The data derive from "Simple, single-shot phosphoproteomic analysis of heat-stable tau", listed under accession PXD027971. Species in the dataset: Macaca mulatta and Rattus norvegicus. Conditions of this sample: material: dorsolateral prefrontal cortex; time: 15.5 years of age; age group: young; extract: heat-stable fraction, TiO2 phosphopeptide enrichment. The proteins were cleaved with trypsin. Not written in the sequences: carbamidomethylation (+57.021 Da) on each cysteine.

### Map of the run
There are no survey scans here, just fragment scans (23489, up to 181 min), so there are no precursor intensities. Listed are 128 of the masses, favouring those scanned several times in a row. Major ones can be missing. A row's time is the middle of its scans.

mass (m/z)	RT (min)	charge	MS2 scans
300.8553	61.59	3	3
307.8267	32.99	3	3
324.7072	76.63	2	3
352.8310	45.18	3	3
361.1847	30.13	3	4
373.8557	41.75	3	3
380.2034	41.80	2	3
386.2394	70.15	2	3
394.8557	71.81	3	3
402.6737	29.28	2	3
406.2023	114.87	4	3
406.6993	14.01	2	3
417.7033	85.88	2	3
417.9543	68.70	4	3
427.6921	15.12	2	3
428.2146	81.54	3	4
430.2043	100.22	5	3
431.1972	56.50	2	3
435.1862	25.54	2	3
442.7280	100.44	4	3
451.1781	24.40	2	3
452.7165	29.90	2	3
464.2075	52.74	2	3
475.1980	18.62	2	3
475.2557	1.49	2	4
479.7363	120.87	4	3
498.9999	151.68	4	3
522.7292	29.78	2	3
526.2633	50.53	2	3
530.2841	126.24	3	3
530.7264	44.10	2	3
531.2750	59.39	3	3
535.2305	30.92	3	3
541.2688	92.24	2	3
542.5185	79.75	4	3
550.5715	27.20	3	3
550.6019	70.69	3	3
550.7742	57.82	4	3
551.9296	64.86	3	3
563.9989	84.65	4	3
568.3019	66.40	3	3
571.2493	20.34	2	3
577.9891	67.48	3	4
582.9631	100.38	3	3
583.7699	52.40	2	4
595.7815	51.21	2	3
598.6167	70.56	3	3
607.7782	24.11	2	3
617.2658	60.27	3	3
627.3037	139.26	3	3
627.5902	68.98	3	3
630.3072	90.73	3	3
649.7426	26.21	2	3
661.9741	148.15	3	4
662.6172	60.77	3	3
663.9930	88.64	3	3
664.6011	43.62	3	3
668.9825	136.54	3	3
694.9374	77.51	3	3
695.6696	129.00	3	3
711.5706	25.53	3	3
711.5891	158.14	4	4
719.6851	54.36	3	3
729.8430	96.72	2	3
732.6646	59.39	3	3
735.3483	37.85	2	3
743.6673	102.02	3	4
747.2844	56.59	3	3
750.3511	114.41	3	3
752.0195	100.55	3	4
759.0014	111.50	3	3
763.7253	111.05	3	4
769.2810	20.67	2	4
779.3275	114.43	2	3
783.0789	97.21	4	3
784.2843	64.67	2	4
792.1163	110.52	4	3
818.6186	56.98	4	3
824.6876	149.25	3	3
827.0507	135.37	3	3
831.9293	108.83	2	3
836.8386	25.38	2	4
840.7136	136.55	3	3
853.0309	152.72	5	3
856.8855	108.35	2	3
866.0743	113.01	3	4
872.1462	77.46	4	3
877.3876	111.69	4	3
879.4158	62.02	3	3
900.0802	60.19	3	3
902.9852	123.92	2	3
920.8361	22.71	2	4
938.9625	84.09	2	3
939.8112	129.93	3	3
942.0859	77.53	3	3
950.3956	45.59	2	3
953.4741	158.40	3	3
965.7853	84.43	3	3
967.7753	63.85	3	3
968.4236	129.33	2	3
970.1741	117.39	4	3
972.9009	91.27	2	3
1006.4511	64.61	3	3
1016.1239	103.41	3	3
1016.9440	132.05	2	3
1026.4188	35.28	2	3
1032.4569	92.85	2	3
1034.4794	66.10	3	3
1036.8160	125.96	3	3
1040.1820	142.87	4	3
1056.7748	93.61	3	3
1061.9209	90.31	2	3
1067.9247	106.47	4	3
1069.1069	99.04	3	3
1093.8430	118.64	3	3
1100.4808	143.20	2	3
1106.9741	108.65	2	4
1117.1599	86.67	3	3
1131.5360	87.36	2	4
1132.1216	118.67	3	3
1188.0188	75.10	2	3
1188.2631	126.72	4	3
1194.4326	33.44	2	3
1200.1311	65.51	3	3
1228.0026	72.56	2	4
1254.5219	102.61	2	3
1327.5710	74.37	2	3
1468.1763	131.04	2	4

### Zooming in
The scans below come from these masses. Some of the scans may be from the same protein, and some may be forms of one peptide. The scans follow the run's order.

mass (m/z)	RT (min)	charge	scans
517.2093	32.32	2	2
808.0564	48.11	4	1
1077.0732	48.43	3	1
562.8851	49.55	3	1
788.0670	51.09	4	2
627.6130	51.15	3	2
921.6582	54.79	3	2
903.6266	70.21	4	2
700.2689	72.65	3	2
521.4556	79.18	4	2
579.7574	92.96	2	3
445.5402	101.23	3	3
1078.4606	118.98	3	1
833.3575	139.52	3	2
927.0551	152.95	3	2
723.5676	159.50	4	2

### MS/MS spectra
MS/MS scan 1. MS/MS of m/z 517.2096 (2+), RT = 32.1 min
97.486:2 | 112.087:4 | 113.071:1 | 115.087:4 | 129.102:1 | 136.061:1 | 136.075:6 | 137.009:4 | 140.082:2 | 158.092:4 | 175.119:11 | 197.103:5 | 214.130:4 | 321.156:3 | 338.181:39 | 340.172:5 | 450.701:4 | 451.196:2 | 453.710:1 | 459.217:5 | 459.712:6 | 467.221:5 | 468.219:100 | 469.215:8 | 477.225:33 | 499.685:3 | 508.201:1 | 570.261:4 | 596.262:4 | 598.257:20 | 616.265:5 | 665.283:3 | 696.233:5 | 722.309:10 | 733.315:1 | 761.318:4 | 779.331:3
Sequence: GRGS[+79.9663]EEYR
Estimated confidence: very strong, 99%
Interpreted peaks:
mz,ion
112.087,imm(R-NH3)
136.075,imm(Y)
158.092,y_1-NH3
175.119,y_1
197.103,b_2-NH3
214.130,b_2
321.156,y_2-NH3
338.181,y_2
340.172,b_4-H3PO4
467.221,y_3
468.219,prec-H3PO4++
469.215,b_5-H3PO4
508.201,prec-H2O++
596.262,y_4
598.257,b_6-H3PO4
665.283,y_5-H3PO4
696.233,b_6
722.309,y_6-H3PO4
761.318,b_7-H3PO4

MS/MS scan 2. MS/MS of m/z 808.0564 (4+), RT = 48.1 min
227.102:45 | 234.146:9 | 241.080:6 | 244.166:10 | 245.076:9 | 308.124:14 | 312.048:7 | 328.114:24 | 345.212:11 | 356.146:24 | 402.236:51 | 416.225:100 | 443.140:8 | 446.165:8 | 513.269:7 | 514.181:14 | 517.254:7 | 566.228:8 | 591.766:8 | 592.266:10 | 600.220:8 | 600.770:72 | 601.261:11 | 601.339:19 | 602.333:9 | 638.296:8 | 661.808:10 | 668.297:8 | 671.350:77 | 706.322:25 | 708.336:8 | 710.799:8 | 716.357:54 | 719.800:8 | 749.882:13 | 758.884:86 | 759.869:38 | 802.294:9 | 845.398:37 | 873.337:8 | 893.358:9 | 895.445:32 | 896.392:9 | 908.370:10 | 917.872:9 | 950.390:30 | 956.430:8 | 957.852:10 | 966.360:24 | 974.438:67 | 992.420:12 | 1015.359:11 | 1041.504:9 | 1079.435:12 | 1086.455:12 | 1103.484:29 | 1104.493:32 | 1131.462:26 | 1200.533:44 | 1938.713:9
Sequence: DPDDASEAHGS[+79.9663]SS[+79.9663]REEAGAPEEEDAQGPTK
Estimated confidence: very weak, 15%
Next best: DPDDASEAHGS[+79.9663]S[+79.9663]SREEAGAPEEEDAQGPTK, very weak, 15%; DPDDASEAHGSS[+79.9663]S[+79.9663]REEAGAPEEEDAQGPTK, very weak, 15%; DPDDAS[+79.9663]EAHGS[+79.9663]SSREEAGAPEEEDAQGPTK, very weak, 15%; none of these, weak, 40%
These differ only in where the modification sits.
Interpreted peaks (first sequence):
mz,ion
328.114,b_3
345.212,y_3
356.146,PEE internal
402.236,y_4
443.140,b_4
513.269,y_5-NH3
514.181,b_5
591.766,y_11-H2O++
592.266,y_11-NH3++
600.770,y_11++
601.339,y_6
716.357,y_7
802.294,b_15-H3PO4++
845.398,y_8
956.430,y_9-H2O
966.360,b_19-H3PO4++
974.438,y_9
1015.359,b_19++
1086.455,y_10-NH3
1103.484,y_10
1104.493,y_10 iso1
1200.533,y_11

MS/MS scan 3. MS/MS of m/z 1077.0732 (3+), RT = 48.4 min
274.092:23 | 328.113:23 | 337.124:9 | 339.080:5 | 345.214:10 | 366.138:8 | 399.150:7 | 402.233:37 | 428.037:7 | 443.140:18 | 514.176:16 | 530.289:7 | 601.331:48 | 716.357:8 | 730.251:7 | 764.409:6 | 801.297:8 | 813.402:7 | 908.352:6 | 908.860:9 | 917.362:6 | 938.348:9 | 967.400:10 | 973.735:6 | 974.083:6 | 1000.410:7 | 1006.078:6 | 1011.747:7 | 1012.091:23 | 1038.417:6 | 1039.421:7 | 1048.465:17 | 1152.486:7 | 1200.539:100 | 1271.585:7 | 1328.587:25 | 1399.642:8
Sequence: DPDDASEAHGSS[+79.9663]S[+79.9663]REEAGAPEEEDAQGPTK
Estimated confidence: very weak, 30%
Next best: DPDDASEAHGS[+79.9663]S[+79.9663]SREEAGAPEEEDAQGPTK, very weak, 30%; DPDDASEAHGS[+79.9663]SS[+79.9663]REEAGAPEEEDAQGPTK, very weak, 30%
These differ only in where the modification sits.
Interpreted peaks (first sequence):
mz,ion
328.113,b_3
345.214,y_3
399.150,PDDA internal
402.233,y_4
443.140,b_4
514.176,b_5
530.289,y_5
601.331,y_6
716.357,y_7
730.251,b_7
801.297,b_8
938.348,b_9
1200.539,y_11
1271.585,y_12
1328.587,y_13
1399.642,y_14

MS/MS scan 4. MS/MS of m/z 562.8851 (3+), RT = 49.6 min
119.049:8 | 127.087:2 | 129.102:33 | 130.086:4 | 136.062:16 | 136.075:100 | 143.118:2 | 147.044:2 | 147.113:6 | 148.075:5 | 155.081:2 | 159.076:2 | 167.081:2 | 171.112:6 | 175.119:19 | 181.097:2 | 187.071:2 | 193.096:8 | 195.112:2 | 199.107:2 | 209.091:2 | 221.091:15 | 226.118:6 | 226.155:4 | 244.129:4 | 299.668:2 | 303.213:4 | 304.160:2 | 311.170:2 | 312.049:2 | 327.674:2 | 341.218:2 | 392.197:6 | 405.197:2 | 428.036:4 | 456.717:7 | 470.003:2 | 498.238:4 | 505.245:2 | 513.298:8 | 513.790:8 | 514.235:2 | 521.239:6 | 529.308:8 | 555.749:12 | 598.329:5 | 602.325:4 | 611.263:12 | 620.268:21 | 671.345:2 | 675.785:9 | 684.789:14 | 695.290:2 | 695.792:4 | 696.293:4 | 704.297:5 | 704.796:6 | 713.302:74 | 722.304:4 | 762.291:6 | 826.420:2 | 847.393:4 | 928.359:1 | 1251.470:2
Sequence: YGEES[+79.9663]EEERGHER
Estimated confidence: very strong, 99%
Interpreted peaks:
mz,ion
136.075,imm(Y)
159.076,GE-CO internal
175.119,y_1
187.071,GE internal
193.096,a_2
221.091,b_2
304.160,y_2
327.674,y_5++
392.197,y_6++
456.717,y_7++
498.238,y_4
521.239,y_8++
555.749,y_9-H3PO4++
620.268,y_10-H3PO4++
684.789,y_11-H3PO4++
713.302,y_12-H3PO4++
762.291,y_12++

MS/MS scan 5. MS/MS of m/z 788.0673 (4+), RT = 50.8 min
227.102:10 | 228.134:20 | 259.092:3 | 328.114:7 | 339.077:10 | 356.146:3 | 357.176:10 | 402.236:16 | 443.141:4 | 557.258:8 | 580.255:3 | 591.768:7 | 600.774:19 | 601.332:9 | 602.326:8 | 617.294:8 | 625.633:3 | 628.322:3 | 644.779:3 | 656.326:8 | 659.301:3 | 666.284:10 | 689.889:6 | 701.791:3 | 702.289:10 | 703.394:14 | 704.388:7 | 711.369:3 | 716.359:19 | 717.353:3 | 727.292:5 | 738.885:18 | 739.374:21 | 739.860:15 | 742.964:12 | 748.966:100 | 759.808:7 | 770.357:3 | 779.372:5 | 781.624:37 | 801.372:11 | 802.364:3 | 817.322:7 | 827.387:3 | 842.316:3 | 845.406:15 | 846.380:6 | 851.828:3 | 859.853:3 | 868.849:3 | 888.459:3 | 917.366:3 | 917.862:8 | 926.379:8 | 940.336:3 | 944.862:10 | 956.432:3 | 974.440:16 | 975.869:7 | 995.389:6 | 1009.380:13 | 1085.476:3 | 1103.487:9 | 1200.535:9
Sequence: DPDDASEAHGS[+79.9663]SSREEAGAPEEEDAQGPTK
Estimated confidence: very weak, 25%
Next best: DPDDASEAHGSSS[+79.9663]REEAGAPEEEDAQGPTK, very weak, 25%; DPDDASEAHGSS[+79.9663]SREEAGAPEEEDAQGPTK, very weak, 20%; DPDDAS[+79.9663]EAHGSSSREEAGAPEEEDAQGPTK, very weak, 20%
These differ only in where the modification sits.
Interpreted peaks (first sequence):
mz,ion
328.114,b_3
356.146,PEE internal
402.236,y_4
443.141,b_4
591.768,y_11-H2O++
600.774,y_11++
601.332,y_6
716.359,y_7
827.387,y_8-H2O
845.406,y_8
926.379,b_19-H3PO4++
956.432,y_9-H2O
974.440,y_9
1085.476,y_10-H2O
1103.487,y_10
1200.535,y_11

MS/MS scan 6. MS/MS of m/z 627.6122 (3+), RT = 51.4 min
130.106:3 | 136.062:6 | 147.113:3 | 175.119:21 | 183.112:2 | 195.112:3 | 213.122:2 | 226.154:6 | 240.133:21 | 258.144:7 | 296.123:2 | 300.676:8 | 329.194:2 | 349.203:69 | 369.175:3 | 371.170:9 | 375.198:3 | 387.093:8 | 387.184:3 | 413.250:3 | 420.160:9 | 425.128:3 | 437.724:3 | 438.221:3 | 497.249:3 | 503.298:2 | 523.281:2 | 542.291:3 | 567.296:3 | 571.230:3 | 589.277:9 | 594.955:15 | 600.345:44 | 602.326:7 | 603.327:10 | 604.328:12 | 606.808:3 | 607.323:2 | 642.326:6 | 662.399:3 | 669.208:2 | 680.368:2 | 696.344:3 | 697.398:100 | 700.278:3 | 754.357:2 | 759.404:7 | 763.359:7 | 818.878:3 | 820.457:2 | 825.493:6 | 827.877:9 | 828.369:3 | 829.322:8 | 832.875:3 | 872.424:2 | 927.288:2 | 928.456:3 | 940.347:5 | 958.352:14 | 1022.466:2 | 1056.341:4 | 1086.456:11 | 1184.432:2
Sequence: KEES[+79.9663]DEEEKPPKAER
Estimated confidence: very strong, 99%
Interpreted peaks:
mz,ion
175.119,y_1
195.112,PP internal
226.154,KP internal
240.133,b_2-H2O
258.144,b_2
300.676,y_5++
349.203,y_6++
369.175,b_3-H2O
375.198,y_3
387.184,b_3
413.250,y_7++
503.298,y_4
542.291,y_9++
571.230,b_5-H3PO4
594.955,prec-H3PO4+++
600.345,y_5
606.808,y_10++
669.208,b_5
680.368,y_6-NH3
697.398,y_6
700.278,b_6-H3PO4
763.359,y_13-H3PO4++
825.493,y_7
827.877,y_14-H3PO4++
829.322,b_7-H3PO4
927.288,b_7
1056.341,b_8
1086.456,b_9-H3PO4
1184.432,b_9

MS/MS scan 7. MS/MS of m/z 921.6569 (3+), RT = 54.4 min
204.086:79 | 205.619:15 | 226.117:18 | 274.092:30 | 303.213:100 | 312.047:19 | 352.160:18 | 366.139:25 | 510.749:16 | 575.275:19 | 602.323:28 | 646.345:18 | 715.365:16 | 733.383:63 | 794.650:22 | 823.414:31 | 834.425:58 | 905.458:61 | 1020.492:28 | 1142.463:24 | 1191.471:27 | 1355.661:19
Sequence: GQPGS[+79.9663]QEES[+79.9663]EES[+79.9663]EEDATSEVDKR
Estimated confidence: moderate, 75%
Next best: none of these, very weak, 25%
Interpreted peaks:
mz,ion
226.117,QP internal
303.213,y_2
510.749,y_9++
575.275,y_10++
646.345,y_5
715.365,y_6-H2O
733.383,y_6
834.425,y_7
905.458,y_8
1020.492,y_9

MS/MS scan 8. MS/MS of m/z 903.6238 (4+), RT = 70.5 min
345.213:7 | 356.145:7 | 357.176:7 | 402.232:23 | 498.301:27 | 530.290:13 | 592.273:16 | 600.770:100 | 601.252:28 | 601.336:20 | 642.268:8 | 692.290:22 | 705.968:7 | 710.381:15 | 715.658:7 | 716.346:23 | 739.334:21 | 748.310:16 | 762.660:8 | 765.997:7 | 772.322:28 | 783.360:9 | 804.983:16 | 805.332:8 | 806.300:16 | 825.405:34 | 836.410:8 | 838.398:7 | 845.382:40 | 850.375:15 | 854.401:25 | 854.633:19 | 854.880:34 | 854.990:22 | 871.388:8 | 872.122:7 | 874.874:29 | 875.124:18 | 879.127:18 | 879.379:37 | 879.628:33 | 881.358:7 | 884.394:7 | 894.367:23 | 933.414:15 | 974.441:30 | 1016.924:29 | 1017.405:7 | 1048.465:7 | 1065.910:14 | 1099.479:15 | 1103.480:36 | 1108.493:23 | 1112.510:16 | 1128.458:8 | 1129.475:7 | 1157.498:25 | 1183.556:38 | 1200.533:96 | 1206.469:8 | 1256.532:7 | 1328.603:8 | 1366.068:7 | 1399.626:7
Sequence: LLRDPDDASEAHGS[+79.9663]SS[+79.9663]REEAGAPEEEDAQGPTK
Estimated confidence: very weak, 30%
Next best: LLRDPDDASEAHGS[+79.9663]S[+79.9663]SREEAGAPEEEDAQGPTK, very weak, 30%; LLRDPDDASEAHGSS[+79.9663]S[+79.9663]REEAGAPEEEDAQGPTK, very weak, 25%
These differ only in where the modification sits.
Interpreted peaks (first sequence):
mz,ion
345.213,y_3
356.145,PEE internal
402.232,y_4
498.301,b_4
530.290,y_5
600.770,y_11++
710.381,b_6
716.346,y_7
825.405,b_7
879.127,prec-H3PO4++++
879.379,prec-H3PO4++++ iso1
879.628,prec-H3PO4++++ iso2
974.441,y_9
1103.480,y_10
1112.510,b_10
1157.498,b_22-H3PO4++
1183.556,b_11
1200.533,y_11
1206.469,b_22++
1328.603,y_13
1399.626,y_14

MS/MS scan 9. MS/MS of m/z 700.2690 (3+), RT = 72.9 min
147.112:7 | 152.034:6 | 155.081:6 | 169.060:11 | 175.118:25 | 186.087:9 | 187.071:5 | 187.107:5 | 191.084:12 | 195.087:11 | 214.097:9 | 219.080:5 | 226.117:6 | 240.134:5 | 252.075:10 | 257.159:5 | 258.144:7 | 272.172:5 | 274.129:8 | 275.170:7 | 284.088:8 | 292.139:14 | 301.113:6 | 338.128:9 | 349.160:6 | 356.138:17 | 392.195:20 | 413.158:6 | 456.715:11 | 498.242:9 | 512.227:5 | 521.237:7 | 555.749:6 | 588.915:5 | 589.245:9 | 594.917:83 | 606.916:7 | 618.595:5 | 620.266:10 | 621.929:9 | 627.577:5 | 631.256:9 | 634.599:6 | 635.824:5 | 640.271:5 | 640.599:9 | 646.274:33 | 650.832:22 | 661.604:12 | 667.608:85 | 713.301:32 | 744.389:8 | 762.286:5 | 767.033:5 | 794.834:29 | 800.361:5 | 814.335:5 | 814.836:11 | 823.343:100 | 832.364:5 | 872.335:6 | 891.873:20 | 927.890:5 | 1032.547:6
Relative to scan 4, this peptide measures about 412.15 Da heavier. Shared peaks include scan 4's y_1, y_4, y_6++, y_7++ and y_8++.
Sequence: M[+15.9949]AHGYGEES[+79.9663]EEERGHER
Estimated confidence: very strong, 99%
Interpreted peaks:
mz,ion
155.081,b_2-CH4SO
169.060,GE-H2O internal
175.118,y_1
187.071,GE internal
191.084,a_2
195.087,HG internal
219.080,b_2
292.139,b_3-CH4SO
338.128,b_3-H2O
349.160,b_4-CH4SO
356.138,b_3
392.195,y_6++
413.158,b_4
456.715,y_7++
498.242,y_4
512.227,y_8-H2O++
521.237,y_8++
555.749,y_9-H3PO4++
620.266,y_10-H3PO4++
627.577,y_15+++
667.608,prec-H3PO4+++
713.301,y_12-H3PO4++
762.286,b_7
794.834,y_13-H3PO4++
823.343,y_14-H3PO4++
872.335,y_14++
891.873,y_15-H3PO4++

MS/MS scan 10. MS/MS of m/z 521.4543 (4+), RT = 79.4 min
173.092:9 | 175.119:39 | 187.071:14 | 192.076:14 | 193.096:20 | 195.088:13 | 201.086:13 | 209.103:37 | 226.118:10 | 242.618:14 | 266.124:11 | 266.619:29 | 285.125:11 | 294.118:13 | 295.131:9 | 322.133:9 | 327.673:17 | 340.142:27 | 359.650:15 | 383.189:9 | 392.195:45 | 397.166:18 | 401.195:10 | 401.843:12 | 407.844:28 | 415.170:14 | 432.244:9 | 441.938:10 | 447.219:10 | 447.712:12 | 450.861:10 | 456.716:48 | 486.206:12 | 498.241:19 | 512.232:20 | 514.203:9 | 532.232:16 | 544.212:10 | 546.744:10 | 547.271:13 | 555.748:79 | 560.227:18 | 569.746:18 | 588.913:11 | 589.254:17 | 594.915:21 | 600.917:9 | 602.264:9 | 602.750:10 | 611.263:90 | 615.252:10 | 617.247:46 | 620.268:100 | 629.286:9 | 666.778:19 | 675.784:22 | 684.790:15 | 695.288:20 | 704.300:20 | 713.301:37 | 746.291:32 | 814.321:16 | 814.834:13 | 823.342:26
Against scan 9, the neutral mass is about 16.00 Da lighter. The peaks in common include that scan's y_1, y_4, y_6++ and y_7++. Shifted by that mass: scan 9's b_3 to 340.142, b_4 to 397.166, b_7 to 746.291.
Sequence: MAHGYGEES[+79.9663]EEERGHER
Estimated confidence: very strong, 99%
Interpreted peaks:
mz,ion
175.119,y_1
187.071,GE internal
195.088,HG internal
209.103,AH internal
266.124,AHG internal
322.133,b_3-H2O
327.673,y_5++
340.142,b_3
383.189,y_6-H2O++
392.195,y_6++
397.166,b_4
415.170,HGYG internal
447.712,y_7-H2O++
456.716,y_7++
498.241,y_4
512.232,y_8-H2O++
532.232,a_5
555.748,y_9-H3PO4++
560.227,b_5
589.254,a_6
617.247,b_6
620.268,y_10-H3PO4++
684.790,y_11-H3PO4++
713.301,y_12-H3PO4++
746.291,b_7
823.342,y_14-H3PO4++

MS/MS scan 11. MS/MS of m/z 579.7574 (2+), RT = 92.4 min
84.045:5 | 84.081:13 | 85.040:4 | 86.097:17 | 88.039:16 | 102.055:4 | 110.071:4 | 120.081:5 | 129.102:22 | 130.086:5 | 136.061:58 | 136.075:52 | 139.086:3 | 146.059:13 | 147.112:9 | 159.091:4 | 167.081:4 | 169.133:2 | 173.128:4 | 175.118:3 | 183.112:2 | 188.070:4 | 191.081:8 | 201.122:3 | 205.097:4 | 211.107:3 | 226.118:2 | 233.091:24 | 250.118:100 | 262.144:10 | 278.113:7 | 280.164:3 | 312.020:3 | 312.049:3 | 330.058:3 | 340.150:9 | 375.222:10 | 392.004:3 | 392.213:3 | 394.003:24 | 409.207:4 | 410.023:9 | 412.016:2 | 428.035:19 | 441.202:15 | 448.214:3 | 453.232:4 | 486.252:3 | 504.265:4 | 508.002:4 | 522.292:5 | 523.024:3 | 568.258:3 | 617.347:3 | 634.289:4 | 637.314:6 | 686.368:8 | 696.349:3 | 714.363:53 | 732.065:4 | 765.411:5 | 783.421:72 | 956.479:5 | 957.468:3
Sequence: NYPS[+79.9663]LELDK
Estimated confidence: very strong, 99%
Interpreted peaks:
mz,ion
84.045,imm(E-H2O)
84.081,imm(K-NH3)
86.097,imm(L/I)
88.039,imm(D)
102.055,imm(E)
129.102,y_1-H2O
130.086,y_1-NH3
136.075,imm(Y)
147.112,y_1
250.118,a_2
278.113,b_2
375.222,y_3
392.213,y_7-H3PO4++
441.202,y_7++
486.252,y_4-H2O
504.265,y_4
617.347,y_5
686.368,y_6-H3PO4
783.421,y_7-H3PO4

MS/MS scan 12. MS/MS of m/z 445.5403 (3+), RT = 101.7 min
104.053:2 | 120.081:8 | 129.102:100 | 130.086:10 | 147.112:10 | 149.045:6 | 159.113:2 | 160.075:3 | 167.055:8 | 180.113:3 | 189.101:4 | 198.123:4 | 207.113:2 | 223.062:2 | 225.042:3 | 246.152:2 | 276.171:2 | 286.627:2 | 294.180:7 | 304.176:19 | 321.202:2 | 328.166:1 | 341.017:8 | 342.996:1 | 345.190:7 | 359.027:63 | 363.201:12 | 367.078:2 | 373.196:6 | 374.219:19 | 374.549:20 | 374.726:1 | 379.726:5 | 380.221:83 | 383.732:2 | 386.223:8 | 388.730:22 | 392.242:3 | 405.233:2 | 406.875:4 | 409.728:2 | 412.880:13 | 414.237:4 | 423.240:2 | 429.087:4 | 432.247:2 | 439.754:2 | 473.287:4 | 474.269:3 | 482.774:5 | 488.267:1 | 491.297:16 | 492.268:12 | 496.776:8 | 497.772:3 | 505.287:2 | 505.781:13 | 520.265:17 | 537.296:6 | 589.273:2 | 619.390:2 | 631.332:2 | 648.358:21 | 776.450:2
Sequence: no peptide assigned

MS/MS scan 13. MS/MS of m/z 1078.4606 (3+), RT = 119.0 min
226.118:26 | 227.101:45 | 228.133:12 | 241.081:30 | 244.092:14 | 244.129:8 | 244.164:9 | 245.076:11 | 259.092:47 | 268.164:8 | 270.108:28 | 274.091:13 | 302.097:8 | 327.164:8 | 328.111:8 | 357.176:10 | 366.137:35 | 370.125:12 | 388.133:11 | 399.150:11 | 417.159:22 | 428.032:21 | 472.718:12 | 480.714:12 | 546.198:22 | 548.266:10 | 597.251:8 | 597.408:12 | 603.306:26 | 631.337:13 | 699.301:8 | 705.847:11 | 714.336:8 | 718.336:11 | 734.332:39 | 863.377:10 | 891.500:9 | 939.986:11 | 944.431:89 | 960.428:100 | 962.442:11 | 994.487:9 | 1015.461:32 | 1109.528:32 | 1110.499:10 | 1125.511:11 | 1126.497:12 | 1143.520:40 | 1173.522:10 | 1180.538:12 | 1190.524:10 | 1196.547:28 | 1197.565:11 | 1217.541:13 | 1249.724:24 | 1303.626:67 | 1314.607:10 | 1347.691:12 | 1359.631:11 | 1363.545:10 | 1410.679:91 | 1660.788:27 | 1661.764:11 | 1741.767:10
Sequence: ASEEEPEY[+79.9663]GEEIKSYPGIQAPEDLEGER at M+2
Estimated confidence: weak, 40%
Next best: ASEEEPEYGEEIKS[+79.9663]YPGIQAPEDLEGER at M+2, very weak, 25%; ASEEEPEYGEEIKSY[+79.9663]PGIQAPEDLEGER at M+2, very weak, 20%
These differ only in where the modification sits.
Interpreted peaks (first sequence):
mz,ion
268.164,PGI internal
270.108,b_3-H2O
370.125,EEE-H2O internal
388.133,EEE internal
399.150,b_4-H2O
417.159,b_4
472.718,y_8++
546.198,b_5
603.306,y_5
705.847,y_13++
718.336,y_6
944.431,y_8
1015.461,y_9
1125.511,y_10-H2O
1126.497,y_10-NH3
1143.520,y_10
1410.679,y_13
1660.788,y_15

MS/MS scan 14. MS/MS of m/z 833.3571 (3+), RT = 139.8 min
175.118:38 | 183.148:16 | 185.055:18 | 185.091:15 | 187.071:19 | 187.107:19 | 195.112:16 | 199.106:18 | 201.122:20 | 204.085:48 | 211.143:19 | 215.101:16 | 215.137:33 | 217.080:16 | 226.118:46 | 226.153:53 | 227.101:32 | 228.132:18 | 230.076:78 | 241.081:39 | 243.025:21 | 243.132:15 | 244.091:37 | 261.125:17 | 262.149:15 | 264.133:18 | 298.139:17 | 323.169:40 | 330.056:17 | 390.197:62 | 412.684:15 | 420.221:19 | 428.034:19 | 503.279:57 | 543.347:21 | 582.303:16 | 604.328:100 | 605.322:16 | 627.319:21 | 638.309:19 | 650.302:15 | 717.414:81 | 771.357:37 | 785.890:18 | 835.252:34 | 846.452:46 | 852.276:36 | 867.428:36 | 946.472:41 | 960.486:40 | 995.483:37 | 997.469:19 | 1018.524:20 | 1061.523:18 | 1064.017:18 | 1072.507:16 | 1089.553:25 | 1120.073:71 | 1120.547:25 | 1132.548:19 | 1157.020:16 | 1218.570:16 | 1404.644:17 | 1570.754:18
Sequence: DNMDDNFLEGEEENELTLNEK
Estimated confidence: very strong, 99%
Interpreted peaks:
mz,ion
230.076,b_2
390.197,y_3
503.279,y_4
604.328,y_5
717.414,y_6
835.252,b_7-NH3
846.452,y_7
852.276,b_7
960.486,y_8
1072.507,y_9-NH3
1089.553,y_9
1218.570,y_10
1404.644,y_12

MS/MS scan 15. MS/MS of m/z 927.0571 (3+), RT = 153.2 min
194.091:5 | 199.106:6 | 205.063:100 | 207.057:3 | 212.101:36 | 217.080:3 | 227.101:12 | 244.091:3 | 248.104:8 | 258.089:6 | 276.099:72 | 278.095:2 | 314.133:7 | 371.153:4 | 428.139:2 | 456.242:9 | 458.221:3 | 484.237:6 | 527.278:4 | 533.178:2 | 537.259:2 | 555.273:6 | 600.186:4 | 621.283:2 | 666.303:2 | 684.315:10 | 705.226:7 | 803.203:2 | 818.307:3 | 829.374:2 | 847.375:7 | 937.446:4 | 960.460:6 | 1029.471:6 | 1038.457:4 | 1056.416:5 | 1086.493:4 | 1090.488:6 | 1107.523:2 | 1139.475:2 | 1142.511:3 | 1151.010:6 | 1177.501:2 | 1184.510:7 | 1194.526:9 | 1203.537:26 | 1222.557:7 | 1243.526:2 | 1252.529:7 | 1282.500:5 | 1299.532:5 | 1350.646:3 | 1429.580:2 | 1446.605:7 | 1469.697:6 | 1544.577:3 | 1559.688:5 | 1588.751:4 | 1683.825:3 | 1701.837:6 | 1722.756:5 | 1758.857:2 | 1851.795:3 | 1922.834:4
Sequence: M[+15.9949]GAPESGLAEYLFDKHTLGDSDNES[+79.9663]
Estimated confidence: strong, 90%
Next best: M[+15.9949]GAPESGLAEYLFDKHTLGDS[+79.9663]DNES, very weak, 10%
These differ only in where the modification sits.
Interpreted peaks (first sequence):
mz,ion
199.106,PE-CO internal
205.063,b_2
212.101,b_3-CH4SO
217.080,y_2-H3PO4
227.101,PE internal
244.091,NE internal
248.104,a_3
258.089,b_3-H2O
276.099,b_3
314.133,PES internal
371.153,PESG internal
484.237,PESGL internal
533.178,y_5-H3PO4
555.273,PESGLA internal
705.226,y_7-H3PO4
803.203,y_7
818.307,y_8-H3PO4
1056.416,y_10-H3PO4
1090.488,y_20-H3PO4++
1139.475,y_20++
1184.510,y_11-H3PO4
1203.537,y_22-H3PO4++
1243.526,y_22-H2O++
1252.529,y_22++
1299.532,y_12-H3PO4
1446.605,y_13-H3PO4
1544.577,y_13
1559.688,y_14-H3PO4
1722.756,y_15-H3PO4
1851.795,y_16-H3PO4
1922.834,y_17-H3PO4

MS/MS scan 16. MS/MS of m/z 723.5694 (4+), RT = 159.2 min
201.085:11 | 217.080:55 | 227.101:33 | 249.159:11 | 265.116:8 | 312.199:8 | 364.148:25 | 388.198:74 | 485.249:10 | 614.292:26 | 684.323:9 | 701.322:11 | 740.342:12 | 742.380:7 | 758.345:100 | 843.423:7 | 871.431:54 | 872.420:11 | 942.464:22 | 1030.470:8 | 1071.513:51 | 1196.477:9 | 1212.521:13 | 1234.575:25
Sequence: KMGAPESGLAEYLFDKHTLGDS[+79.9663]DNES
Estimated confidence: weak, 45%
Next best: KMGAPESGLAEYLFDKHT[+79.9663]LGDSDNES, very weak, 25%; KMGAPESGLAEYLFDKHTLGDSDNES[+79.9663], very weak, 20%
These differ only in where the modification sits.
Interpreted peaks (first sequence):
mz,ion
201.085,AE internal
217.080,y_2-H2O
227.101,PE internal
364.148,AEY internal
388.198,b_4
485.249,b_5
614.292,b_6
701.322,b_7
740.342,b_8-H2O
758.345,b_8
871.431,b_9
942.464,b_10
1071.513,b_11
1234.575,b_12

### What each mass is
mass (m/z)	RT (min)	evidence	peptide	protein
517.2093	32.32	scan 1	GRGS[+79.9663]EEYR	CHGB
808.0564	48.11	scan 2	DPDDASEAHGS[+79.9663]SS[+79.9663]REEAGAPEEEDAQGPTK (only a guess)	CHGB, if the peptide is right
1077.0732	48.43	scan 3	DPDDASEAHGSS[+79.9663]S[+79.9663]REEAGAPEEEDAQGPTK (site uncertain)	CHGB
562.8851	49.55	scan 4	YGEES[+79.9663]EEERGHER	CHGB
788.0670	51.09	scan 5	DPDDASEAHGS[+79.9663]SSREEAGAPEEEDAQGPTK (site uncertain)	CHGB
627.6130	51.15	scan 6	KEES[+79.9663]DEEEKPPKAER	Tankyrase 1-binding protein C-terminal domain-containing protein (G7N3G3)
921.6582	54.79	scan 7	GQPGS[+79.9663]QEES[+79.9663]EES[+79.9663]EEDATSEVDKR (uncertain)	CHGB, if the peptide is right
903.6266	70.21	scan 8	LLRDPDDASEAHGS[+79.9663]SS[+79.9663]REEAGAPEEEDAQGPTK (site uncertain)	CHGB
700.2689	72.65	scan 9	M[+15.9949]AHGYGEES[+79.9663]EEERGHER	CHGB
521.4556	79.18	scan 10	MAHGYGEES[+79.9663]EEERGHER	CHGB
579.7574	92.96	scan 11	NYPS[+79.9663]LELDK	CHGB
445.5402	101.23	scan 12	not assigned	-
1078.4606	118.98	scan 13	ASEEEPEY[+79.9663]GEEIKSYPGIQAPEDLEGER at M+2 (site uncertain)	CHGB
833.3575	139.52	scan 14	DNMDDNFLEGEEENELTLNEK	CHGB
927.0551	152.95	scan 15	M[+15.9949]GAPESGLAEYLFDKHTLGDSDNES[+79.9663] (site uncertain)	Ferritin (F7F2L7)
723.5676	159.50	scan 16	KMGAPESGLAEYLFDKHTLGDS[+79.9663]DNES (site uncertain)	Ferritin (F7F2L7)

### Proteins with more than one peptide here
- Scans 1, 3, 4, 5, 8, 9, 10, 11, 13 and 14: 8 peptides of Secretogranin-1 (CHGB, A0A5F8A667). These scans cover residues 138-170, 387-414, 417-424, 441-466 and 593-613 of its 730 residues. Scans 2 and 7 may belong here too.
- Scans 15 and 16: 2 peptides of Ferritin (LOC699053, F7F2L7). These scans cover residues 158-183 of its 183 residues.